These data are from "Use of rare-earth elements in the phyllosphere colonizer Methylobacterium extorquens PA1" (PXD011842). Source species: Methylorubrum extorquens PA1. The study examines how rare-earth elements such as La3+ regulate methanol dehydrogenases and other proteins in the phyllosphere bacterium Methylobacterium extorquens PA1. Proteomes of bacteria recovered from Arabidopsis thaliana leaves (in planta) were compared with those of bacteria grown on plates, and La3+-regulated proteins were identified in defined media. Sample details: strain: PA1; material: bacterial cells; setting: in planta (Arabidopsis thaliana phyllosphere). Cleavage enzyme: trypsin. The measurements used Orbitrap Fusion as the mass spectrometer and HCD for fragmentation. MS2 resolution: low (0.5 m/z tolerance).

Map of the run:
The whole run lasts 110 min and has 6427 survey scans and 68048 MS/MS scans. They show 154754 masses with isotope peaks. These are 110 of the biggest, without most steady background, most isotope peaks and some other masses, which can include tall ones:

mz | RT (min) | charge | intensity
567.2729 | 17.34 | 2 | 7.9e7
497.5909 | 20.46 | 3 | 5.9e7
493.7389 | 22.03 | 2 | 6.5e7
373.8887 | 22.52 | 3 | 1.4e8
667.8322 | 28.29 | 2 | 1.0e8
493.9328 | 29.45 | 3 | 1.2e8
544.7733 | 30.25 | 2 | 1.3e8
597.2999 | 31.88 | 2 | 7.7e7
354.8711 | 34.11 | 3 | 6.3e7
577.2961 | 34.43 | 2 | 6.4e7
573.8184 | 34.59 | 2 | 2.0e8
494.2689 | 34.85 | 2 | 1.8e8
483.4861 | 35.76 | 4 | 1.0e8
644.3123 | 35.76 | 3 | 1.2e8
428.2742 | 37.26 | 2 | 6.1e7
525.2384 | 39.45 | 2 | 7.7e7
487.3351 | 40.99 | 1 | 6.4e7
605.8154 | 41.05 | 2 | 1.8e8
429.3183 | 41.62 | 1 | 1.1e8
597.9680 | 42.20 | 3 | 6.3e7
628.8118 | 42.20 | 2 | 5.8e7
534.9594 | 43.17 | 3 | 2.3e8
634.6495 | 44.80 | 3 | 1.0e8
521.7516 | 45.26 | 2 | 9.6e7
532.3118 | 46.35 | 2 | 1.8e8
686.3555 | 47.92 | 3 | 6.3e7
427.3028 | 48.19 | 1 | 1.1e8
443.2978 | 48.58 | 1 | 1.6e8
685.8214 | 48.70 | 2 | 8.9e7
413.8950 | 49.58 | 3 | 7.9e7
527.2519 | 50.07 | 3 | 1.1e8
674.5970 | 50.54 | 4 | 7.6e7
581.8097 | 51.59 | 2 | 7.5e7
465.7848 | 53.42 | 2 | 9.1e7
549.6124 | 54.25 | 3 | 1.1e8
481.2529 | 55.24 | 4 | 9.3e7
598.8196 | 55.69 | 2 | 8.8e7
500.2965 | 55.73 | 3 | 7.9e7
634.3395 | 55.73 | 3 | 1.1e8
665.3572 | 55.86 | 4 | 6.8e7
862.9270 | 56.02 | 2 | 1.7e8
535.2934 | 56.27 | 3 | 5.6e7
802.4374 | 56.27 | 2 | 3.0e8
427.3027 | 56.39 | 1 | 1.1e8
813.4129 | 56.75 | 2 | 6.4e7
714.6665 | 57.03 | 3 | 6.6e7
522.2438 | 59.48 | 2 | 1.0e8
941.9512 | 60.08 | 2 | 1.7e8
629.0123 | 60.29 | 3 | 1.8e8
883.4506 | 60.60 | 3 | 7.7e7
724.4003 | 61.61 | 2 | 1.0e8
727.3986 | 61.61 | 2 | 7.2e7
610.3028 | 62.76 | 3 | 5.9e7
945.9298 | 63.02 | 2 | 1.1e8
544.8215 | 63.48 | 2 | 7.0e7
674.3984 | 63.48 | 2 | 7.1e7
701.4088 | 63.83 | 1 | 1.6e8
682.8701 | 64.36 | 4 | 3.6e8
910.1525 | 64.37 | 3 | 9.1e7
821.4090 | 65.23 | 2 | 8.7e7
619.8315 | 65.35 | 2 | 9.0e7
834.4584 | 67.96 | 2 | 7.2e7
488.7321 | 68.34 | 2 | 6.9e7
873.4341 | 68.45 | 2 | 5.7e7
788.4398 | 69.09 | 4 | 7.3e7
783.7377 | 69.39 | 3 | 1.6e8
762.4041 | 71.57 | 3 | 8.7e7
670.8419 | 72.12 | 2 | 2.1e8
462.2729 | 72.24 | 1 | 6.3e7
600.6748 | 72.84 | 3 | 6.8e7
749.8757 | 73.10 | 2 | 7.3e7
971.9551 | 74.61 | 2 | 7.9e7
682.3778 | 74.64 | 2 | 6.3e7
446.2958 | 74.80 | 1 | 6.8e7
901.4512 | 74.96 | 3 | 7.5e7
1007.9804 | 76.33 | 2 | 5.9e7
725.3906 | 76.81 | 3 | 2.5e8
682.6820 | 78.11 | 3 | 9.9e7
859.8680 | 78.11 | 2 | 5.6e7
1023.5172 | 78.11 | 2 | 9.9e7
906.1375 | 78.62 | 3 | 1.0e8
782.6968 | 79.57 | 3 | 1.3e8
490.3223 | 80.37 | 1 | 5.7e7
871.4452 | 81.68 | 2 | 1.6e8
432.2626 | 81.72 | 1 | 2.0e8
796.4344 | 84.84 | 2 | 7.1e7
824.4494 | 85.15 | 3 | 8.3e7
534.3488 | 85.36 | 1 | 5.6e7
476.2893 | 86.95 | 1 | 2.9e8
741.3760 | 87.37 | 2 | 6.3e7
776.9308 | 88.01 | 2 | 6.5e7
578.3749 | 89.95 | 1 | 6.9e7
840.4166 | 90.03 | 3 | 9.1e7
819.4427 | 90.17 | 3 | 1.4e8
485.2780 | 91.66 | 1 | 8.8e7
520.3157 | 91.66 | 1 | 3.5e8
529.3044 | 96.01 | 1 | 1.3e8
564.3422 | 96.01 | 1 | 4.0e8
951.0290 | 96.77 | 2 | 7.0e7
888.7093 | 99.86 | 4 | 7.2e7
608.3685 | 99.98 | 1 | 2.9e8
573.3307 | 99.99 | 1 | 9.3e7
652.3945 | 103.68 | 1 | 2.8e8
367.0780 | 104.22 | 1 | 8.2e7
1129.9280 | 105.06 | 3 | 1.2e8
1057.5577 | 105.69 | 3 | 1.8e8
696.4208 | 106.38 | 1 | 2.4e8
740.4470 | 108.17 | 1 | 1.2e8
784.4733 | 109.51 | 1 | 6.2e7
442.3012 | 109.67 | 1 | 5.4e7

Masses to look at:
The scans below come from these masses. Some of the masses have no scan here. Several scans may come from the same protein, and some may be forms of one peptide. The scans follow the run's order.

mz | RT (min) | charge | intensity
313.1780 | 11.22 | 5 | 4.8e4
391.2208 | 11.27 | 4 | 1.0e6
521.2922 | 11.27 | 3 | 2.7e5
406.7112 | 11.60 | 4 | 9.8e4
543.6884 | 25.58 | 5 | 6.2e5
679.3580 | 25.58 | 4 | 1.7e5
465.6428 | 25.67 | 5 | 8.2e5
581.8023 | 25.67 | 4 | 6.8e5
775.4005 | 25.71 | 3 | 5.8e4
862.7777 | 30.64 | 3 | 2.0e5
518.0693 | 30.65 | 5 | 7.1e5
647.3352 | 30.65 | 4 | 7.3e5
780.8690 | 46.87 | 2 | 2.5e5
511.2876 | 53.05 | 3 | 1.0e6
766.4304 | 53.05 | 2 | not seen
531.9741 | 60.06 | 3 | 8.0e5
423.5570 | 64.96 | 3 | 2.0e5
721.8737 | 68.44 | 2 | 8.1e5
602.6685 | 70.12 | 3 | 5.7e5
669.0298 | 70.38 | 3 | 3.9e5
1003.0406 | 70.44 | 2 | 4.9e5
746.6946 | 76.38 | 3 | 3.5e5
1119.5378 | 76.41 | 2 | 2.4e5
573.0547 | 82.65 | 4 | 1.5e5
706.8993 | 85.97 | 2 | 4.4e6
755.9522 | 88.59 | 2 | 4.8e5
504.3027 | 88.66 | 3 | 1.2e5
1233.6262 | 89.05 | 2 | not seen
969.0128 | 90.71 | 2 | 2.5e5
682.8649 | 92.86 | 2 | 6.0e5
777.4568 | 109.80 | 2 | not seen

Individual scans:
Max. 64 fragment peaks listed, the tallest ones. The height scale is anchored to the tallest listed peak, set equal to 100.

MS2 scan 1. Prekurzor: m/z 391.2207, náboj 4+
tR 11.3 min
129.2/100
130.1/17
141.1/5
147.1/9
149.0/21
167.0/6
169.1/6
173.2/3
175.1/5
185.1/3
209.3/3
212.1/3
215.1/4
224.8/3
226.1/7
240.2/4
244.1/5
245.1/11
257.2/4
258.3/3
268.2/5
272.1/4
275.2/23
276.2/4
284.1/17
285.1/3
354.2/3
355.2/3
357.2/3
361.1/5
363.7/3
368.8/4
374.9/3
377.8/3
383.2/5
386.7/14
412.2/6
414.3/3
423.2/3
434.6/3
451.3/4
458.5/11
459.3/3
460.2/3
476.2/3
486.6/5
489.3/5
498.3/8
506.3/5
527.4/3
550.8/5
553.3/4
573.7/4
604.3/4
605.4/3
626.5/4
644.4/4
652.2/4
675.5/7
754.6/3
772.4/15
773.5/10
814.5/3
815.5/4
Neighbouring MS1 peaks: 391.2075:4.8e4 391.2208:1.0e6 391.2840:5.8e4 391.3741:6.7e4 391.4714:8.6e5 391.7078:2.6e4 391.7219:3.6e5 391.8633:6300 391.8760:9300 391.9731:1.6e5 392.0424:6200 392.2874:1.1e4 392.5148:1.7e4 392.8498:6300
Likeliest peptide: MKTTSLKPADVDKK, probability 99%
Source protein: Large ribosomal subunit protein uL13 (rplM, A9W605, Methylorubrum extorquens)
Peak assignments:
147.1	y1
275.2	y2
489.3	y4
245.1	y4²⁺
604.3	y5
772.4	y7
550.8	y10²⁺
361.1	b3
129.2	y1-H2O
257.2	y2-H2O
773.5	y7 M+1

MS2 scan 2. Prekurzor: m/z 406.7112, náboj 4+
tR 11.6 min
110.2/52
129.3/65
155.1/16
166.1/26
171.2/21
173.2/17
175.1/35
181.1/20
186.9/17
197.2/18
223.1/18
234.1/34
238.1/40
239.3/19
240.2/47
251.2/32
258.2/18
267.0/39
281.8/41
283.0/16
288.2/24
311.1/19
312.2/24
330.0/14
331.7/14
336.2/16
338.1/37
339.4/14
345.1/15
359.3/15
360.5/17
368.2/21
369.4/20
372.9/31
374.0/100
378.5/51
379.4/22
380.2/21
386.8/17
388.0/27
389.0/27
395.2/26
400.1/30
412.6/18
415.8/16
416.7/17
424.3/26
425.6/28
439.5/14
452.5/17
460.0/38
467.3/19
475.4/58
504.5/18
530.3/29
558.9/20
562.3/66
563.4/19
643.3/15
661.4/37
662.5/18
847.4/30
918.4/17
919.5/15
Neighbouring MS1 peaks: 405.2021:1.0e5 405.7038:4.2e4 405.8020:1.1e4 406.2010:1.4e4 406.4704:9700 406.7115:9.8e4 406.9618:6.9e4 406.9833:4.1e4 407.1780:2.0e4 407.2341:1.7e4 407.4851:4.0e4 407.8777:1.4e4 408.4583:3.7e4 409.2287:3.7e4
Likeliest peptide: IHEKPTAGEVSHYR, probability 99%
Source protein: Type-4 uracil-DNA glycosylase (KEC54_12990, A0AAX3WPS6, Methylorubrum extorquens)
Peak assignments:
175.1	y1
338.1	y2
475.4	y3
562.3	y4
281.8	y4²⁺
661.4	y5
847.4	y7
424.3	y7²⁺
918.4	y8
460.0	y8²⁺
558.9	y10²⁺
504.5	y13³⁺
251.2	b2
643.3	y5-H2O
223.1	a2
110.2	immonium H
563.4	y4 M+1
662.5	y5 M+1

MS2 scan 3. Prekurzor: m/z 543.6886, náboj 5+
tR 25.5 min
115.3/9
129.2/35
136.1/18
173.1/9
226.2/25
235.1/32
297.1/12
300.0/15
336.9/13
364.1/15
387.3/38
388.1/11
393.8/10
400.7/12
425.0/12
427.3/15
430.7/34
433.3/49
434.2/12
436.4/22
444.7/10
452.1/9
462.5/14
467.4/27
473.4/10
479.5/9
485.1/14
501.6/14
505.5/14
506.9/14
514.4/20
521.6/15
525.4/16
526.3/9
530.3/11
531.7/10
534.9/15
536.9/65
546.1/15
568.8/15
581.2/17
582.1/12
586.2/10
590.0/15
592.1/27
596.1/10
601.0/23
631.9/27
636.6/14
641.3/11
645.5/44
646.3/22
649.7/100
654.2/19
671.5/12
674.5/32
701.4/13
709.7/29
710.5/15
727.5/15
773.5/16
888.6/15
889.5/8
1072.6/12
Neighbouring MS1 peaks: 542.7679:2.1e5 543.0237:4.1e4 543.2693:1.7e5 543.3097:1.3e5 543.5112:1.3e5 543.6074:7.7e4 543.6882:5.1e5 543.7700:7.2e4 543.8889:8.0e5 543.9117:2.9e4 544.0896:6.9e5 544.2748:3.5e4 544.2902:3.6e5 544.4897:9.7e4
Likeliest peptide: VYKGAAHPHEAQQPQALDVGSLNRK, probability 99%
Source protein: Large ribosomal subunit protein uL13 (rplM, A9W605, Methylorubrum extorquens)
Peak assignments:
530.3	y4
674.5	y6
773.5	y7
387.3	y7²⁺
888.6	y8
1072.6	y10
601.0	y11²⁺
649.7	y12²⁺
433.3	y12³⁺
727.5	b7
546.1	b10²⁺
645.5	b12²⁺
430.7	b12³⁺
709.7	b13²⁺
129.2	y1-H2O
235.1	a2
136.1	immonium Y
889.5	y8 M+1

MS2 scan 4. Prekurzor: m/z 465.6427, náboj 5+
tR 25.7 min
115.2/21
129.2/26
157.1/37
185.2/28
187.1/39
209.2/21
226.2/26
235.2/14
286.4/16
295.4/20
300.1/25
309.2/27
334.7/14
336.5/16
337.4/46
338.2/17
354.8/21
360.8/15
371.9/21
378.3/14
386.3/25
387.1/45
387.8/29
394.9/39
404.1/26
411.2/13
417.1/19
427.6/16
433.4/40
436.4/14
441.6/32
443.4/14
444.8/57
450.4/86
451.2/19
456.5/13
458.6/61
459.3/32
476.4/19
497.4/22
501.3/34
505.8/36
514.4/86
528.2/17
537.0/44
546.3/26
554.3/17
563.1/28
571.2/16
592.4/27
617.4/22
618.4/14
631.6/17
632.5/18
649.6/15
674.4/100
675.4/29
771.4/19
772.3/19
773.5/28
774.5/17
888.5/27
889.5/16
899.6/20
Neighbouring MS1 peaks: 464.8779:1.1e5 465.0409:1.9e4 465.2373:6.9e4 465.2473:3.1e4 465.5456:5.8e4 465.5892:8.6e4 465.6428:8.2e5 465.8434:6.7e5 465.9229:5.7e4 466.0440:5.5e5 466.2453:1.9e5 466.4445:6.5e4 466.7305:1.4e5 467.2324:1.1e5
Against scan 3, the neutral mass is about 390.23 Da lighter. Recurring here: scan 3's y6, y7, y8, y12²⁺ and y12³⁺. Shifted by that mass, divided by the ion's charge: that scan's b7 to 337.4 (b4 here), b12²⁺ to 450.4 (b9²⁺ here), b13²⁺ to 514.4 (b10²⁺ here).
Likeliest peptide: GAAHPHEAQQPQALDVGSLNRK, probability 99%
Source protein: Large ribosomal subunit protein uL13 (rplM, A9W605, Methylorubrum extorquens)
Peak assignments:
417.1	y3
617.4	y5
674.4	y6
773.5	y7
888.5	y8
444.8	y8²⁺
501.3	y9²⁺
537.0	y10²⁺
649.6	y12²⁺
433.4	y12³⁺
337.4	b4
571.2	b6
771.4	b8
386.3	b8²⁺
899.6	b9
450.4	b9²⁺
514.4	b10²⁺
563.1	b11²⁺
129.2	b2 or y1-H2O
286.4	b6²⁺ or y2-NH3
309.2	y5²⁺ or a4
675.4	y6 M+1
774.5	y7 M+1
889.5	y8 M+1

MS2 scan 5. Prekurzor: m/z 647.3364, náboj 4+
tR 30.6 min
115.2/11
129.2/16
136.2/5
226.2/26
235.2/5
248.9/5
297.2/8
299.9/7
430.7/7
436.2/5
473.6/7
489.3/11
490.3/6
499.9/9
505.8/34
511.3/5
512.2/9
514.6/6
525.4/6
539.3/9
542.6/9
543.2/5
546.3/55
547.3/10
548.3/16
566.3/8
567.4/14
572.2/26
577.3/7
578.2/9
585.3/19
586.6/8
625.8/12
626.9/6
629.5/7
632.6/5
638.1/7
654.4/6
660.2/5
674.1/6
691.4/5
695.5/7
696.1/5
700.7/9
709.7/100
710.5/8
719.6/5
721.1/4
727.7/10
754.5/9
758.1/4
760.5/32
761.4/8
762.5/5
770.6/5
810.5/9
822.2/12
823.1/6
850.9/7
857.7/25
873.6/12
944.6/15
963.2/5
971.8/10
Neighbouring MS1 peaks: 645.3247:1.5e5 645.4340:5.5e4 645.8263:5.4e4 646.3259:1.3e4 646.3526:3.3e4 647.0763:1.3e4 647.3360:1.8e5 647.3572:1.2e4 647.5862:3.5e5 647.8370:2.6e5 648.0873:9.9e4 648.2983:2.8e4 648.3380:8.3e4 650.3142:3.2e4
Relative to scan 3, this peptide measures about 128.09 Da lighter. Recurring here: scan 3's b13²⁺. Moved by the same mass: that scan's y6 to 546.3 (y5 here), y8 to 760.5 (y7 here), y10 to 944.6 (y9 here).
Likeliest peptide: VYKGAAHPHEAQQPQALDVGSLNR, probability 90%
Source protein: Large ribosomal subunit protein uL13 (rplM, A9W605, Methylorubrum extorquens)
Peak assignments:
489.3	y4
546.3	y5
760.5	y7
873.6	y8
944.6	y9
709.7	b13²⁺
758.1	b14²⁺
505.8	b14³⁺
822.2	b15²⁺
857.7	b16²⁺
971.8	b18²⁺
235.2	a2
136.2	immonium Y
547.3	y5 M+1
761.4	y7 M+1

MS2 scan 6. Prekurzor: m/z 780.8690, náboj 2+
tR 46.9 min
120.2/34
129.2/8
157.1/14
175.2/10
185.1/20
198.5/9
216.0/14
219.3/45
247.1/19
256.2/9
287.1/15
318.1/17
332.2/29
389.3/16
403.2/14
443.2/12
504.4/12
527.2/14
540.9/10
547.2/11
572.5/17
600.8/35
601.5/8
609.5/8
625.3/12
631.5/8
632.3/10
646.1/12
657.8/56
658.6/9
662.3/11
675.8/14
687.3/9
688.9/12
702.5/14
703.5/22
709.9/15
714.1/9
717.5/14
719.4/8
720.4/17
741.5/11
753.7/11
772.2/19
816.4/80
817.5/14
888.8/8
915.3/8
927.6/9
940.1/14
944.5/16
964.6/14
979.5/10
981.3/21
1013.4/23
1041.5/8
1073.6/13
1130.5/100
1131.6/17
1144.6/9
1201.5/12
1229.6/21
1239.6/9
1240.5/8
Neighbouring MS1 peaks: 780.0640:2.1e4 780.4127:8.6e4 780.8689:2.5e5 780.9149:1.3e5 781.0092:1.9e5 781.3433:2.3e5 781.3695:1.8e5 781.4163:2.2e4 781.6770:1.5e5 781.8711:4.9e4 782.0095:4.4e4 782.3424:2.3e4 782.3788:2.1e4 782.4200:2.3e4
Likeliest peptide: IAFVGEQPGDQEDR, probability 99%
Source protein: Type-4 uracil-DNA glycosylase (KEC54_12990, A0AAX3WPS6, Methylorubrum extorquens)
Peak assignments:
175.2	y1
547.2	y4
662.3	y5
719.4	y6
816.4	y7
944.5	y8
1073.6	y9
1130.5	y10
1229.6	y11
688.9	y12²⁺
185.1	b2
332.2	b3
403.2	a4
157.1	y1-H2O or a2
120.2	immonium F
817.5	y7 M+1
1131.6	y10 M+1

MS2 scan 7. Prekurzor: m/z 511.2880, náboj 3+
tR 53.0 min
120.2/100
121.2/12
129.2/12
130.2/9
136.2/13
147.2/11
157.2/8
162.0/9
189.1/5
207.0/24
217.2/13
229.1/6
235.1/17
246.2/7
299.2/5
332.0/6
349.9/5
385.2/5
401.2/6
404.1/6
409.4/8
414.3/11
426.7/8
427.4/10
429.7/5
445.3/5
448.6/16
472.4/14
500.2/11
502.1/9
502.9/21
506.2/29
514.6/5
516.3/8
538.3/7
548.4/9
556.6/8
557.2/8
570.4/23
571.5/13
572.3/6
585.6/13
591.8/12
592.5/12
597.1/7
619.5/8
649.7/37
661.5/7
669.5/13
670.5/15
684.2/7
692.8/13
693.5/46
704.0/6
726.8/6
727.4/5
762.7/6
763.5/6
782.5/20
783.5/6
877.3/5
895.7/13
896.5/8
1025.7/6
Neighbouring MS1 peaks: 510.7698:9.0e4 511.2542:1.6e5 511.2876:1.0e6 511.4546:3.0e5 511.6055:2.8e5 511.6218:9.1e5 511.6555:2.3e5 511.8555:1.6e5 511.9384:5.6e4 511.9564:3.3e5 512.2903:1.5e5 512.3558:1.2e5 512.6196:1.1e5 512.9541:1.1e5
Likeliest peptide: FSDASELLVRPAVK, probability 99%
Source protein: WD40 repeat domain-containing protein (KEC54_13135, A0AAX3WLX4, Methylorubrum extorquens)
Peak assignments:
147.2	y1
246.2	y2
414.3	y4
570.4	y5
669.5	y6
782.5	y7
895.7	y8
448.6	y8²⁺
556.6	y10²⁺
591.8	y11²⁺
649.7	y12²⁺
692.8	y13²⁺
235.1	b2
129.2	y1-H2O
229.1	y2-NH3
217.2	b2-H2O
120.2	immonium F
783.5	y7 M+1
896.5	y8 M+1

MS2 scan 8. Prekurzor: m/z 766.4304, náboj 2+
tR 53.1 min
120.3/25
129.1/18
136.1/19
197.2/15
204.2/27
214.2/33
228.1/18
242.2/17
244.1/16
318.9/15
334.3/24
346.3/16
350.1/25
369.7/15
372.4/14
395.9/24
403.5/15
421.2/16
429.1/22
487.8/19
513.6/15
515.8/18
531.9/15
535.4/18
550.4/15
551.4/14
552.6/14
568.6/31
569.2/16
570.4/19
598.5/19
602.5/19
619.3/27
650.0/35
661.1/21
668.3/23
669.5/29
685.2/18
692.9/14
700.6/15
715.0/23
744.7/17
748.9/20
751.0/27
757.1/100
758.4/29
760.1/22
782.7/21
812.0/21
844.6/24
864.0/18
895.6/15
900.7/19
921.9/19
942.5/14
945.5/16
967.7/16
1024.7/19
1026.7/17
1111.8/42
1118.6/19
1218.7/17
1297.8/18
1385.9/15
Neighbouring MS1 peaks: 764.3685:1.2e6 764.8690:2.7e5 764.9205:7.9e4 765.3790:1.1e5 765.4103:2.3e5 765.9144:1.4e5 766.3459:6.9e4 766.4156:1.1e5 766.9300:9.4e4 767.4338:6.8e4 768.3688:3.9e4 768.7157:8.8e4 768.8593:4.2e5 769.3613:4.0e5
The same neutral mass as scan 7, at another charge and at about the same time. The peaks in common include that scan's y5, y6, y7, y8 and y13²⁺.
Likeliest peptide: FSDASELLVRPAVK, probability 99%
Source protein: WD40 repeat domain-containing protein (KEC54_13135, A0AAX3WLX4, Methylorubrum extorquens)
Peak assignments:
570.4	y5
669.5	y6
782.7	y7
895.6	y8
1024.7	y9
1111.8	y10
1297.8	y12
692.9	y13²⁺
350.1	b3
421.2	b4
1118.6	b10
1385.9	b13
129.1	y1-H2O
619.3	b6-H2O
757.1	precursor-H2O²⁺

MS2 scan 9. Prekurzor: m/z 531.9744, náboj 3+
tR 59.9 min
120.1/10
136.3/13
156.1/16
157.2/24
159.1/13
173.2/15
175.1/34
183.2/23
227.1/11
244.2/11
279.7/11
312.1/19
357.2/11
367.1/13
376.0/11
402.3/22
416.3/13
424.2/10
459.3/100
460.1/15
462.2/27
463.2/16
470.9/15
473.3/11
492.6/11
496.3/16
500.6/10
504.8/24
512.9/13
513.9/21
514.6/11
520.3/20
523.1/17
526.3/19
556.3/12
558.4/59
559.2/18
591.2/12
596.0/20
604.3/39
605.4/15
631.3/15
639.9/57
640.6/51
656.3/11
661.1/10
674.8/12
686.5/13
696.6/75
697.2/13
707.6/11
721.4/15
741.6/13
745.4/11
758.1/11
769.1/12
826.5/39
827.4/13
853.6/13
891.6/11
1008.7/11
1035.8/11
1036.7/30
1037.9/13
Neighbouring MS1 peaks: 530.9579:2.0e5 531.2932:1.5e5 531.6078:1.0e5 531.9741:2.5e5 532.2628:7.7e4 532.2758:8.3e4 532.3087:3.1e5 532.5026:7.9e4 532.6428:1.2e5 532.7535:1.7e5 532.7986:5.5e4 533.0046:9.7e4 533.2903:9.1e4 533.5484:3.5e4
Likeliest peptide: SDLSRPLGPLVGAVGR, probability 99%
Source protein: Phosphodiester glycosidase domain-containing protein (TK0001_3628, A0A2N9AST5, Methylorubrum extorquens)
Peak assignments:
402.3	y4
459.3	y5
558.4	y6
1035.8	y11
639.9	y13²⁺
696.6	y14²⁺
656.3	b6
826.5	b8
462.2	b9²⁺
1036.7	b10
157.2	y1-H2O
175.1	y1 or a2
526.3	precursor-H2O³⁺
460.1	y5 M+1
559.2	y6 M+1
827.4	b8 M+1

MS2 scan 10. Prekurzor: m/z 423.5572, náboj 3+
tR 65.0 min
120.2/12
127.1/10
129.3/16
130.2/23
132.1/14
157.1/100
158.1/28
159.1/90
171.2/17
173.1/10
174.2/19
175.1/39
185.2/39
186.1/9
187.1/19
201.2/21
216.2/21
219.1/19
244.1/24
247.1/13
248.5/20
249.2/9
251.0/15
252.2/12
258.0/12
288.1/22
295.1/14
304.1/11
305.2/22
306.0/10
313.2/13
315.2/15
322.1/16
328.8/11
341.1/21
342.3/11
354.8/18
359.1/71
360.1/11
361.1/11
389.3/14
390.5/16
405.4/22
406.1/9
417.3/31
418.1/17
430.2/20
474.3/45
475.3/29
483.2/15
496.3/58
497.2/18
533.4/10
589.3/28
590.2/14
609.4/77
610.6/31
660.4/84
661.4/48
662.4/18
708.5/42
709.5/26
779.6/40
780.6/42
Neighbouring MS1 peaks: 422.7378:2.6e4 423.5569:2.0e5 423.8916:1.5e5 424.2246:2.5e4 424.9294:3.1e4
Likeliest peptide: MDGWAVLHAIR, probability 99%
Source protein: histidine kinase (BK022_05370, A0A1S1P8C4, Methylorubrum extorquens)
Peak assignments:
175.1	y1
288.1	y2
359.1	y3
496.3	y4
609.4	y5
305.2	y5²⁺
708.5	y6
354.8	y6²⁺
779.6	y7
390.5	y7²⁺
247.1	b2
304.1	b3
660.4	b6
157.1	y1-H2O
219.1	a2
159.1	immonium W
360.1	y3 M+1
497.2	y4 M+1
610.6	y5 M+1
661.4	b6 M+1

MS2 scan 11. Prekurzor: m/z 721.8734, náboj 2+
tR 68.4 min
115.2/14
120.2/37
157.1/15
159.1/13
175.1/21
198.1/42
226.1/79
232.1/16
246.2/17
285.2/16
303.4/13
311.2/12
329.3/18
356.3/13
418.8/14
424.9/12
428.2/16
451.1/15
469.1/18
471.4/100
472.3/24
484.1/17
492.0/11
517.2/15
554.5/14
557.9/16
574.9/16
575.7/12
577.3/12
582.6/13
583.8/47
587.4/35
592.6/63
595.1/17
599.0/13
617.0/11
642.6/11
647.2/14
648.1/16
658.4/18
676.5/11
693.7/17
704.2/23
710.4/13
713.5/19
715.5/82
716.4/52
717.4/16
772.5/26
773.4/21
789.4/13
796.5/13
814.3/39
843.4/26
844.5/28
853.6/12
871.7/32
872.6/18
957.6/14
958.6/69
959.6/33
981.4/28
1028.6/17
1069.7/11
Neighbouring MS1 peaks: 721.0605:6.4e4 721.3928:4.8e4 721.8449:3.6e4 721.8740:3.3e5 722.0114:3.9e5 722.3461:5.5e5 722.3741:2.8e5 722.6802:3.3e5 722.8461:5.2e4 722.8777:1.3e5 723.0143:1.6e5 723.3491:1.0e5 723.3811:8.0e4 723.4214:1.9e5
Likeliest peptide: GSAISALAWDPAGAR, probability 99%
Source protein: WD40 repeat domain-containing protein (KEC54_13135, A0AAX3WLX4, Methylorubrum extorquens)
Peak assignments:
246.2	y2
471.4	y5
772.5	y7
843.4	y8
557.9	y11²⁺
329.3	b4
1069.7	b11
157.1	y1-H2O
356.3	y4-H2O
311.2	b4-H2O
159.1	immonium W
472.3	y5 M+1

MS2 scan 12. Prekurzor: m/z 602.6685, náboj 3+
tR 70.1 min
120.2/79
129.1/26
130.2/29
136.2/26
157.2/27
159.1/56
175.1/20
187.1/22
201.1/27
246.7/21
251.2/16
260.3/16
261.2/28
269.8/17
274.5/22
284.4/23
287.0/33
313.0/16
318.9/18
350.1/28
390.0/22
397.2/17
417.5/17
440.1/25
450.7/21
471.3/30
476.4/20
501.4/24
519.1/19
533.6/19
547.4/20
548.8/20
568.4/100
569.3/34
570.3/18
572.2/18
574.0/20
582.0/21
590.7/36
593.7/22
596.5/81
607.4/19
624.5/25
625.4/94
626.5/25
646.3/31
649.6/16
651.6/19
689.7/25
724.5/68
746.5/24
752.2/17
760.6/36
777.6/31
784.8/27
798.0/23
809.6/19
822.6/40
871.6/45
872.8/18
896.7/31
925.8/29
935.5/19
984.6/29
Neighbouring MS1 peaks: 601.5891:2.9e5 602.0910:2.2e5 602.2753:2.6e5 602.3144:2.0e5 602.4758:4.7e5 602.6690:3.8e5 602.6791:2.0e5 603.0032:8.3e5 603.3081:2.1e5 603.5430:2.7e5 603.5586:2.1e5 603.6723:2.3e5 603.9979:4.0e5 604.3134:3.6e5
Likeliest peptide: TGQALDHVLFVGPPGLGK, probability 90%
Source protein: Holliday junction branch migration complex subunit RuvB (ruvB, A0A1S1P2T6, Methylorubrum extorquens)
Peak assignments:
568.4	y6
625.4	y7
724.5	y8
871.6	y9
984.6	y10
760.6	y15²⁺
159.1	b2
287.0	b3
935.5	b9
129.1	y1-H2O
607.4	y7-H2O
471.3	y5 or b5
120.2	immonium F
569.3	y6 M+1
626.5	y7 M+1

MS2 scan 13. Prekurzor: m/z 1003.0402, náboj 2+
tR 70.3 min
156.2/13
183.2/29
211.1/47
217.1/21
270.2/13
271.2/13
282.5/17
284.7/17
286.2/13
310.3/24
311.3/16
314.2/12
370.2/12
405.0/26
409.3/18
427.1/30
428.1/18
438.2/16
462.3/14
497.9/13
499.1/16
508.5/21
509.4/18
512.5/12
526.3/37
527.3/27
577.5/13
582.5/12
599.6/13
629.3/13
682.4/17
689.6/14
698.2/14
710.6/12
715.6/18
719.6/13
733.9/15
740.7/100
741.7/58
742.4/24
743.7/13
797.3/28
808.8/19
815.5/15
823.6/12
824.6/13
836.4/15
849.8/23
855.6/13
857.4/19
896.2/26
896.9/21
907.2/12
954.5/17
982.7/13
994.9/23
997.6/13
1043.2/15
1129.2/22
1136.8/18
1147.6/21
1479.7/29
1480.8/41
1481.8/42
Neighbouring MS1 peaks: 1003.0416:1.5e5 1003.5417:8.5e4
Likeliest peptide: SEPLVPGATQAVLGEGPVGAR, probability 90%
Source protein: Type-4 uracil-DNA glycosylase (KEC54_12990, A0AAX3WPS6, Methylorubrum extorquens)
Peak assignments:
499.1	y5
742.4	y8
855.6	y9
954.5	y10
577.5	y12²⁺
1479.7	y16
740.7	y16²⁺
217.1	b2
314.2	b3
427.1	b4
526.3	b5
409.3	b4-H2O
824.6	a9
286.2	a3 or y3-NH3

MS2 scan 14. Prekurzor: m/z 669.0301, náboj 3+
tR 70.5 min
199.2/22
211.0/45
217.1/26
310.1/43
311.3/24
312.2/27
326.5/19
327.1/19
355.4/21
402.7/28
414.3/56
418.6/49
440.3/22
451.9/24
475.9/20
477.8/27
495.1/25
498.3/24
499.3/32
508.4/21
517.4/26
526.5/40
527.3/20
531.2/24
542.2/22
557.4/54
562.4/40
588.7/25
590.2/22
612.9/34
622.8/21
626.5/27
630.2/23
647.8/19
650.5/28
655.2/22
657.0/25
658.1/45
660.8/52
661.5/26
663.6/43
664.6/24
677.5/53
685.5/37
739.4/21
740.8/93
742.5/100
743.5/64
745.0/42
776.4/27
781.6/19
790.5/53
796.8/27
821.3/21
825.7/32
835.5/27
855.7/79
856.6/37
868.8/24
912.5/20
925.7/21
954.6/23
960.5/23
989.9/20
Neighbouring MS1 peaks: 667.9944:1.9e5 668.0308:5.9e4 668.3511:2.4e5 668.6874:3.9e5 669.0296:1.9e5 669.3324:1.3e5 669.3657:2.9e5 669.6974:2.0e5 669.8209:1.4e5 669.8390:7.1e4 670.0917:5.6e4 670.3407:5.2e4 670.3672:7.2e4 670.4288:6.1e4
The same neutral mass as scan 13, in a different charge state and at about the same time. The peaks in common include that scan's b2, y5, y8, y9, y10 and y16²⁺.
Likeliest peptide: SEPLVPGATQAVLGEGPVGAR, probability 99%
Source protein: Type-4 uracil-DNA glycosylase (KEC54_12990, A0AAX3WPS6, Methylorubrum extorquens)
Peak assignments:
499.3	y5
685.5	y7
742.5	y8
855.7	y9
954.6	y10
740.8	y16²⁺
217.1	b2
660.8	b14²⁺
199.2	b2-H2O
508.4	b5-H2O
745.0	b16-H2O²⁺
526.5	b5 or b11²⁺
856.6	y9 M+1

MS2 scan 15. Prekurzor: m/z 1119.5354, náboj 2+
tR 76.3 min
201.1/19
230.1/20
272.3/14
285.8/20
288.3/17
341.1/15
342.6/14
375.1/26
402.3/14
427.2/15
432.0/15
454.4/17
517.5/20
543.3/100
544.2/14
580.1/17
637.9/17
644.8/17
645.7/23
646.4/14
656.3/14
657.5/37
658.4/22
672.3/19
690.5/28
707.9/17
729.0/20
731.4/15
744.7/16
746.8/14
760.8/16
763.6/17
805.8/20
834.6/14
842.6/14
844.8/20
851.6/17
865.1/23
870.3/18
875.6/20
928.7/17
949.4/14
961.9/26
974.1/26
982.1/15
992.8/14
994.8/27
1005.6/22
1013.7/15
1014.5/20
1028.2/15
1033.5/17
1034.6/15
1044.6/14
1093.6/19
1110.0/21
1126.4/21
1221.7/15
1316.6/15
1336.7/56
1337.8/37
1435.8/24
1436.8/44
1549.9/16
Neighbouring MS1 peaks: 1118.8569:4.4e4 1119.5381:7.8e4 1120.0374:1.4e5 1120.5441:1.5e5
Likeliest peptide: IGDGEAFLVDESYNANPASIR, probability 99%
Source protein: UDP-N-acetylmuramoyl-tripeptide--D-alanyl-D-alanine ligase (murF, A0AAX3WEB3, Methylorubrum extorquens)
Peak assignments:
288.3	y2
375.1	y3
657.5	y6
842.6	y8
1005.6	y9
1221.7	y11
1336.7	y12
1435.8	y13
690.5	b7
454.4	b5-H2O
672.3	b7-H2O
543.3	y5 or b6
1337.8	y12 M+1

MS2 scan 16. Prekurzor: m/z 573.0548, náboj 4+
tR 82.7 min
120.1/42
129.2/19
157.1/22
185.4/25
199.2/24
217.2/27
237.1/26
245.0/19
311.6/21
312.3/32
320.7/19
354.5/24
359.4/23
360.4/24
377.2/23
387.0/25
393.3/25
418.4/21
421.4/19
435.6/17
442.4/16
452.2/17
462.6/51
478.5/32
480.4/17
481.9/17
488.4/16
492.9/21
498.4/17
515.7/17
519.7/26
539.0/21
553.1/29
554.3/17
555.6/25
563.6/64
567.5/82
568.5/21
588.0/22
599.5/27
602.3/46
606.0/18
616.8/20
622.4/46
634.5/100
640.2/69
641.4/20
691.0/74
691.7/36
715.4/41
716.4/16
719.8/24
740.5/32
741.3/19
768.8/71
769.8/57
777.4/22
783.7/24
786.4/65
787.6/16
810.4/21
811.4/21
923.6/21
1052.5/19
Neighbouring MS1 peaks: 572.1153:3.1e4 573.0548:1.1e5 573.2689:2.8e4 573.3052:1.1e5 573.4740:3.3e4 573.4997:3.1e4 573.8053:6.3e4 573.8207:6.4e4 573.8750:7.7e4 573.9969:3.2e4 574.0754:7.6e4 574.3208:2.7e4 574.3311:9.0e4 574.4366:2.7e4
Likeliest peptide: HVAMNSLGVLAC[Carbamidomethyl]IHALGADLAR, probability 99%
Source protein: UDP-N-acetylmuramoyl-tripeptide--D-alanyl-D-alanine ligase (murF, A0AAX3WEB3, Methylorubrum extorquens)
Peak assignments:
602.3	y6
715.4	y7
786.4	y8
923.6	y9
634.5	y12²⁺
691.0	y13²⁺
740.5	y14²⁺
768.8	y15²⁺
237.1	b2
553.1	b5
640.2	b6
320.7	b6²⁺
377.2	b7²⁺
810.4	b8
563.6	b16³⁺
157.1	y1-H2O
716.4	y7 M+1
787.6	y8 M+1

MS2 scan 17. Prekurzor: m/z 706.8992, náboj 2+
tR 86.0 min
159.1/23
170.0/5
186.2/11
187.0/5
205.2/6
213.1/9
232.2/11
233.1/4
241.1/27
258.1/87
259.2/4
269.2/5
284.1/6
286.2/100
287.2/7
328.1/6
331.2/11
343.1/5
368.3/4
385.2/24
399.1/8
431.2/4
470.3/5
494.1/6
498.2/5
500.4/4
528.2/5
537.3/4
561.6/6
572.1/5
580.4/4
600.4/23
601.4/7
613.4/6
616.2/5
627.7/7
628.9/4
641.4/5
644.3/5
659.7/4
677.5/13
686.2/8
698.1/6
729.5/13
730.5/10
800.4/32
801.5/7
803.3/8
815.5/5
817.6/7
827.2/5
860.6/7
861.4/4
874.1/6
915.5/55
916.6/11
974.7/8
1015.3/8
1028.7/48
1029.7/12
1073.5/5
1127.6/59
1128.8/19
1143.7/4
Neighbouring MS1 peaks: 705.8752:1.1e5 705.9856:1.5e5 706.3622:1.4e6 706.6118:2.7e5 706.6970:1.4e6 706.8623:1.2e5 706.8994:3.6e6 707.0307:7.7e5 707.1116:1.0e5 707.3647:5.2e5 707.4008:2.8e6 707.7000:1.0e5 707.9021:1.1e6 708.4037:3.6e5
Likeliest peptide: WVVIDAEGLVVGR, probability 99%
Source protein: Large ribosomal subunit protein uL13 (rplM, A9W605, Methylorubrum extorquens)
Peak assignments:
232.2	y2
331.2	y3
600.4	y6
729.5	y7
800.4	y8
915.5	y9
1028.7	y10
1127.6	y11
286.2	b2
385.2	b3
498.2	b4
613.4	b5
258.1	a2
470.3	a4
601.4	y6 M+1
801.5	y8 M+1
916.6	y9 M+1
1029.7	y10 M+1
1128.8	y11 M+1

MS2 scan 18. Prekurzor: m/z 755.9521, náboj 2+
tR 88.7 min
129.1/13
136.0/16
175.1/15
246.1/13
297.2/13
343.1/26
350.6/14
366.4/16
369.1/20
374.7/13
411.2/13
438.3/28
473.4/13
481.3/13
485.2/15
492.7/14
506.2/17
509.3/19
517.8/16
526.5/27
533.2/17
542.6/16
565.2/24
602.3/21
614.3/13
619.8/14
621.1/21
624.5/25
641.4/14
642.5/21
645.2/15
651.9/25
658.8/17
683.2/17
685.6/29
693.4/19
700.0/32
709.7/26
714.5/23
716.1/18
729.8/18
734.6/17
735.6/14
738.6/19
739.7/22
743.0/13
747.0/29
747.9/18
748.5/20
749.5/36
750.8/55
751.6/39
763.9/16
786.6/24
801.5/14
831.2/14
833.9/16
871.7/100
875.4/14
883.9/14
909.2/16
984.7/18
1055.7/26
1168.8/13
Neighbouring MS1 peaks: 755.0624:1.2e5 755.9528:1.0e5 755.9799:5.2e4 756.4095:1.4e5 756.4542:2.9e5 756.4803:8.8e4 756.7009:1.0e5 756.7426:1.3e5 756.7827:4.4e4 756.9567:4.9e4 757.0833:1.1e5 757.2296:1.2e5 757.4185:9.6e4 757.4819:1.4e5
Likeliest peptide: GTLALALADGGVLLAR, probability 99%
Source protein: WD40 repeat domain-containing protein (KEC54_13135, A0AAX3WLX4, Methylorubrum extorquens)
Peak assignments:
175.1	y1
246.1	y2
685.6	y7
871.7	y9
984.7	y10
1055.7	y11
1168.8	y12
438.3	b5-H2O
509.3	b6-H2O
693.4	b8-H2O
747.0	precursor-H2O²⁺

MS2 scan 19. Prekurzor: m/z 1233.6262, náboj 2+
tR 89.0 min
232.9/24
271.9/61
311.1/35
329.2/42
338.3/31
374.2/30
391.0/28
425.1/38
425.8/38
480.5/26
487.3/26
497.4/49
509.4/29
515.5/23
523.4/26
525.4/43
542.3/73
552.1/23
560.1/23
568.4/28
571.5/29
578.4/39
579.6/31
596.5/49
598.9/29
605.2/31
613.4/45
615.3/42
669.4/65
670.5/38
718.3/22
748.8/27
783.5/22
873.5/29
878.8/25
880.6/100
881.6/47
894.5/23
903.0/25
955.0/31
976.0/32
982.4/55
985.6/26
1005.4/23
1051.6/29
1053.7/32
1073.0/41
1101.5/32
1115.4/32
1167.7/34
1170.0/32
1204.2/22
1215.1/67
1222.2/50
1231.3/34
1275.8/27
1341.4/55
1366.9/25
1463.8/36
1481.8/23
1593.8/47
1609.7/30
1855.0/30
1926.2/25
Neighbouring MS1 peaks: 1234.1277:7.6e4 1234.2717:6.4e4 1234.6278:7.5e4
Likeliest peptide: NLTNVAPYLIEADATPNPGGWPR, probability 99%
Source protein: SURF1-like protein (KEC54_17950, A0AAX3WAV1, Methylorubrum extorquens)
Peak assignments:
515.5	y4
669.4	y6
783.5	y7
880.6	y8
1167.7	y11
1593.8	y15
878.8	y16²⁺
329.2	b3
542.3	b5
613.4	b6
873.5	b8
311.1	b3-H2O
881.6	y8 M+1

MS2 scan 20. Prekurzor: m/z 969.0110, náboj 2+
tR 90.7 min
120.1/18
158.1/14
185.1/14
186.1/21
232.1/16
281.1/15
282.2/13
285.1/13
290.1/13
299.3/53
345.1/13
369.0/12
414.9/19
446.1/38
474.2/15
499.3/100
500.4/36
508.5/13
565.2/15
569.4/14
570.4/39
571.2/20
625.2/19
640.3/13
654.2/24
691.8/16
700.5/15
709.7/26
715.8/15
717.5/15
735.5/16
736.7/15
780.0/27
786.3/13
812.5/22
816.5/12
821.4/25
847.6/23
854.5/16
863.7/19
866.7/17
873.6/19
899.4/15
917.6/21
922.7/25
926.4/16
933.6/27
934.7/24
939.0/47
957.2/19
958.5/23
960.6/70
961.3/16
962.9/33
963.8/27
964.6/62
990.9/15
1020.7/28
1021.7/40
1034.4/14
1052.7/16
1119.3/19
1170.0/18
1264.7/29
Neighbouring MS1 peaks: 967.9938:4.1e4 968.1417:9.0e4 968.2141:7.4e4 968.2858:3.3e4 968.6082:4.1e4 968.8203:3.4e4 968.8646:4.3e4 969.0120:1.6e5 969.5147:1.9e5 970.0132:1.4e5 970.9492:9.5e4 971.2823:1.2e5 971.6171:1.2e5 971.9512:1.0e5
Likeliest peptide: NALFLDGSVSSLYAPGLGR, probability 99%
Source protein: Phosphodiester glycosidase domain-containing protein (TK0001_3628, A0A2N9AST5, Methylorubrum extorquens)
Peak assignments:
232.1	y2
345.1	y3
499.3	y5
570.4	y6
933.6	y9
1020.7	y10
186.1	b2
299.3	b3
446.1	b4
917.6	b9
281.1	b3-H2O
899.4	b9-H2O
158.1	a2 or y1-NH3
120.1	immonium F
500.4	y5 M+1
571.2	y6 M+1

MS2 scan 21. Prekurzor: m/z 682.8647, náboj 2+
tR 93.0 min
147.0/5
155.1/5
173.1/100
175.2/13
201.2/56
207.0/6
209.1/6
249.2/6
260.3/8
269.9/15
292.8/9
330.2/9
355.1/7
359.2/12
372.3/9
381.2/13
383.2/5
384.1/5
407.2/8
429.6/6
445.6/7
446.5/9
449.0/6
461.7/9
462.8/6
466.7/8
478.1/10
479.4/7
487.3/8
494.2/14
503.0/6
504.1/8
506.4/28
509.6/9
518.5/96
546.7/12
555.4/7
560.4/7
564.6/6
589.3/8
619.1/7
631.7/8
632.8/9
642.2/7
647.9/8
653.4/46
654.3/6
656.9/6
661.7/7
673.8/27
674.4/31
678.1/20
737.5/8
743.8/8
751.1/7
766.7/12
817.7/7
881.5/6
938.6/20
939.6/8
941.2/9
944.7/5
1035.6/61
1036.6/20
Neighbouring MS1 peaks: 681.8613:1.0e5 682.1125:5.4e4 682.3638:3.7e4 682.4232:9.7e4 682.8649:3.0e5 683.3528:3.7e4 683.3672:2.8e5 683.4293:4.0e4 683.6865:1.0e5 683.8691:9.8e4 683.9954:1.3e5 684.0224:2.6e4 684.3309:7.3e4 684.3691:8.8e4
Likeliest peptide: SLEPGDLFFAIR, probability 99%
Source protein: UDP-N-acetylmuramoyl-tripeptide--D-alanyl-D-alanine ligase (murF, A0AAX3WEB3, Methylorubrum extorquens)
Peak assignments:
175.2	y1
359.2	y3
506.4	y4
653.4	y5
766.7	y6
881.5	y7
938.6	y8
1035.6	y9
518.5	y9²⁺
201.2	b2
330.2	b3
173.1	a2
673.8	precursor-H2O²⁺
654.3	y5 M+1
939.6	y8 M+1
1036.6	y9 M+1

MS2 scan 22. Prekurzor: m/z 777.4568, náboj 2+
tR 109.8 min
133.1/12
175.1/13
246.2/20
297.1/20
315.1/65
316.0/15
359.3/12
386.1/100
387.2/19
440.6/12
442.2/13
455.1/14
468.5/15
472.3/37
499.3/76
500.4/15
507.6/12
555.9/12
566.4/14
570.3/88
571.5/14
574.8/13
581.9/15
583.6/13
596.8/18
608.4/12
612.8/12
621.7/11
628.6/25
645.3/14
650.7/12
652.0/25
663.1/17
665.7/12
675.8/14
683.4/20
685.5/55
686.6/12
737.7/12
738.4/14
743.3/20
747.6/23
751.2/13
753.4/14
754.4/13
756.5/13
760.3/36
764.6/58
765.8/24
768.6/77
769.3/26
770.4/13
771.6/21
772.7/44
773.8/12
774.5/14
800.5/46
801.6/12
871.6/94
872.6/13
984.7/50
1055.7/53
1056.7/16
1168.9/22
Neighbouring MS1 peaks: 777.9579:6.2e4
Relative to scan 18, this peptide measures about 43.01 Da heavier. The peaks in common include that scan's y1, y2, y7, y9, y10, y11 and y12.
Likeliest peptide: [Carbamyl]-GTLALALADGGVLLAR, probability 90%
Source protein: WD40 repeat domain-containing protein (KEC54_13135, A0AAX3WLX4, Methylorubrum extorquens)
Peak assignments:
175.1	y1
246.2	y2
359.3	y3
472.3	y4
571.5	y5
628.6	y6
685.5	y7
800.5	y8
871.6	y9
984.7	y10
1055.7	y11
1168.9	y12
315.1	b3
386.1	b4
499.3	b5
570.3	b6
683.4	b7
297.1	b3-H2O
768.6	precursor-H2O²⁺
387.2	b4 M+1
500.4	b5 M+1
686.6	y7 M+1
801.6	y8 M+1
872.6	y9 M+1
1056.7	y11 M+1

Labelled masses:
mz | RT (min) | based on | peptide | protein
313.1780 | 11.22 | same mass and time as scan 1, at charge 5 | MKTTSLKPADVDKK | rplM
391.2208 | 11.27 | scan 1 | MKTTSLKPADVDKK | rplM
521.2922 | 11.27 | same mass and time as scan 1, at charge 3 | MKTTSLKPADVDKK | rplM
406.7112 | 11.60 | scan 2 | IHEKPTAGEVSHYR | Type-4 uracil-DNA glycosylase (A0AAX3WPS6)
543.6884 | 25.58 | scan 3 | VYKGAAHPHEAQQPQALDVGSLNRK | rplM
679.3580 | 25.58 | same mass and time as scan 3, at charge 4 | VYKGAAHPHEAQQPQALDVGSLNRK | rplM
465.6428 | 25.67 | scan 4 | GAAHPHEAQQPQALDVGSLNRK | rplM
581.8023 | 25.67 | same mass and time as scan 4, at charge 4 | GAAHPHEAQQPQALDVGSLNRK | rplM
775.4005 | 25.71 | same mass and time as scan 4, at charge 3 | GAAHPHEAQQPQALDVGSLNRK | rplM
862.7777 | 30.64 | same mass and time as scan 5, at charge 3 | VYKGAAHPHEAQQPQALDVGSLNR | rplM
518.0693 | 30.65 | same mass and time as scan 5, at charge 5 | VYKGAAHPHEAQQPQALDVGSLNR | rplM
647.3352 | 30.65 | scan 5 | VYKGAAHPHEAQQPQALDVGSLNR | rplM
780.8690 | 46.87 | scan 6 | IAFVGEQPGDQEDR | Type-4 uracil-DNA glycosylase (A0AAX3WPS6)
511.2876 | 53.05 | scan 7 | FSDASELLVRPAVK | WD40 repeat domain-containing protein (A0AAX3WLX4)
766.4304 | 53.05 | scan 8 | FSDASELLVRPAVK | WD40 repeat domain-containing protein (A0AAX3WLX4)
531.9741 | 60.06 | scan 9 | SDLSRPLGPLVGAVGR | Phosphodiester glycosidase domain-containing protein (A0A2N9AST5)
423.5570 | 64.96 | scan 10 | MDGWAVLHAIR | histidine kinase (A0A1S1P8C4)
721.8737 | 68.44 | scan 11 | GSAISALAWDPAGAR | WD40 repeat domain-containing protein (A0AAX3WLX4)
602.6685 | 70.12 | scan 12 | TGQALDHVLFVGPPGLGK | ruvB
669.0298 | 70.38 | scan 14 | SEPLVPGATQAVLGEGPVGAR | Type-4 uracil-DNA glycosylase (A0AAX3WPS6)
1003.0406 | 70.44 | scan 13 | SEPLVPGATQAVLGEGPVGAR | Type-4 uracil-DNA glycosylase (A0AAX3WPS6)
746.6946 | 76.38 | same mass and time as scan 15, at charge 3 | IGDGEAFLVDESYNANPASIR | murF
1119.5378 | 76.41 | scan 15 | IGDGEAFLVDESYNANPASIR | murF
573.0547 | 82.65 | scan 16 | HVAMNSLGVLAC[Carbamidomethyl]IHALGADLAR | murF
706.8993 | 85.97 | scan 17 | WVVIDAEGLVVGR | rplM
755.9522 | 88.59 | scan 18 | GTLALALADGGVLLAR | WD40 repeat domain-containing protein (A0AAX3WLX4)
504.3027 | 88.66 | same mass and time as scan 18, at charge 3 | GTLALALADGGVLLAR | WD40 repeat domain-containing protein (A0AAX3WLX4)
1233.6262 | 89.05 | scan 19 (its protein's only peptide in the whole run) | NLTNVAPYLIEADATPNPGGWPR | SURF1-like protein (A0AAX3WAV1) (rests on one peptide)
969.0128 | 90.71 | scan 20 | NALFLDGSVSSLYAPGLGR | Phosphodiester glycosidase domain-containing protein (A0A2N9AST5)
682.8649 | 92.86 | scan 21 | SLEPGDLFFAIR | murF
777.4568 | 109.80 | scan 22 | [Carbamyl]-GTLALALADGGVLLAR | WD40 repeat domain-containing protein (A0AAX3WLX4)

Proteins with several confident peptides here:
- Scans 1, 3, 4, 5 and 17: 5 peptides of Large ribosomal subunit protein uL13 (rplM, A9W605, Methylorubrum extorquens). These scans cover residues 1-27 and 125-149 of its 153 residues.
- Scans 2, 6, 13 and 14: 3 peptides of Type-4 uracil-DNA glycosylase (KEC54_12990, A0AAX3WPS6, Methylorubrum extorquens). These scans cover residues 307-341 and 387-400 of its 485 residues.
- Scans 7, 8, 11, 18 and 22: 3 peptides of WD40 repeat domain-containing protein (KEC54_13135, A0AAX3WLX4, Methylorubrum extorquens). These scans cover residues 29-44 and 290-318 of its 335 residues.
- Scans 9 and 20: 2 peptides of Phosphodiester glycosidase domain-containing protein (TK0001_3628, A0A2N9AST5, Methylorubrum extorquens). These scans cover residues 224-258 of its 258 residues.
- Scans 15, 16 and 21: 3 peptides of UDP-N-acetylmuramoyl-tripeptide--D-alanyl-D-alanine ligase (murF, A0AAX3WEB3, Methylorubrum extorquens). These scans cover residues 36-47, 295-316 and 338-358 of its 487 residues.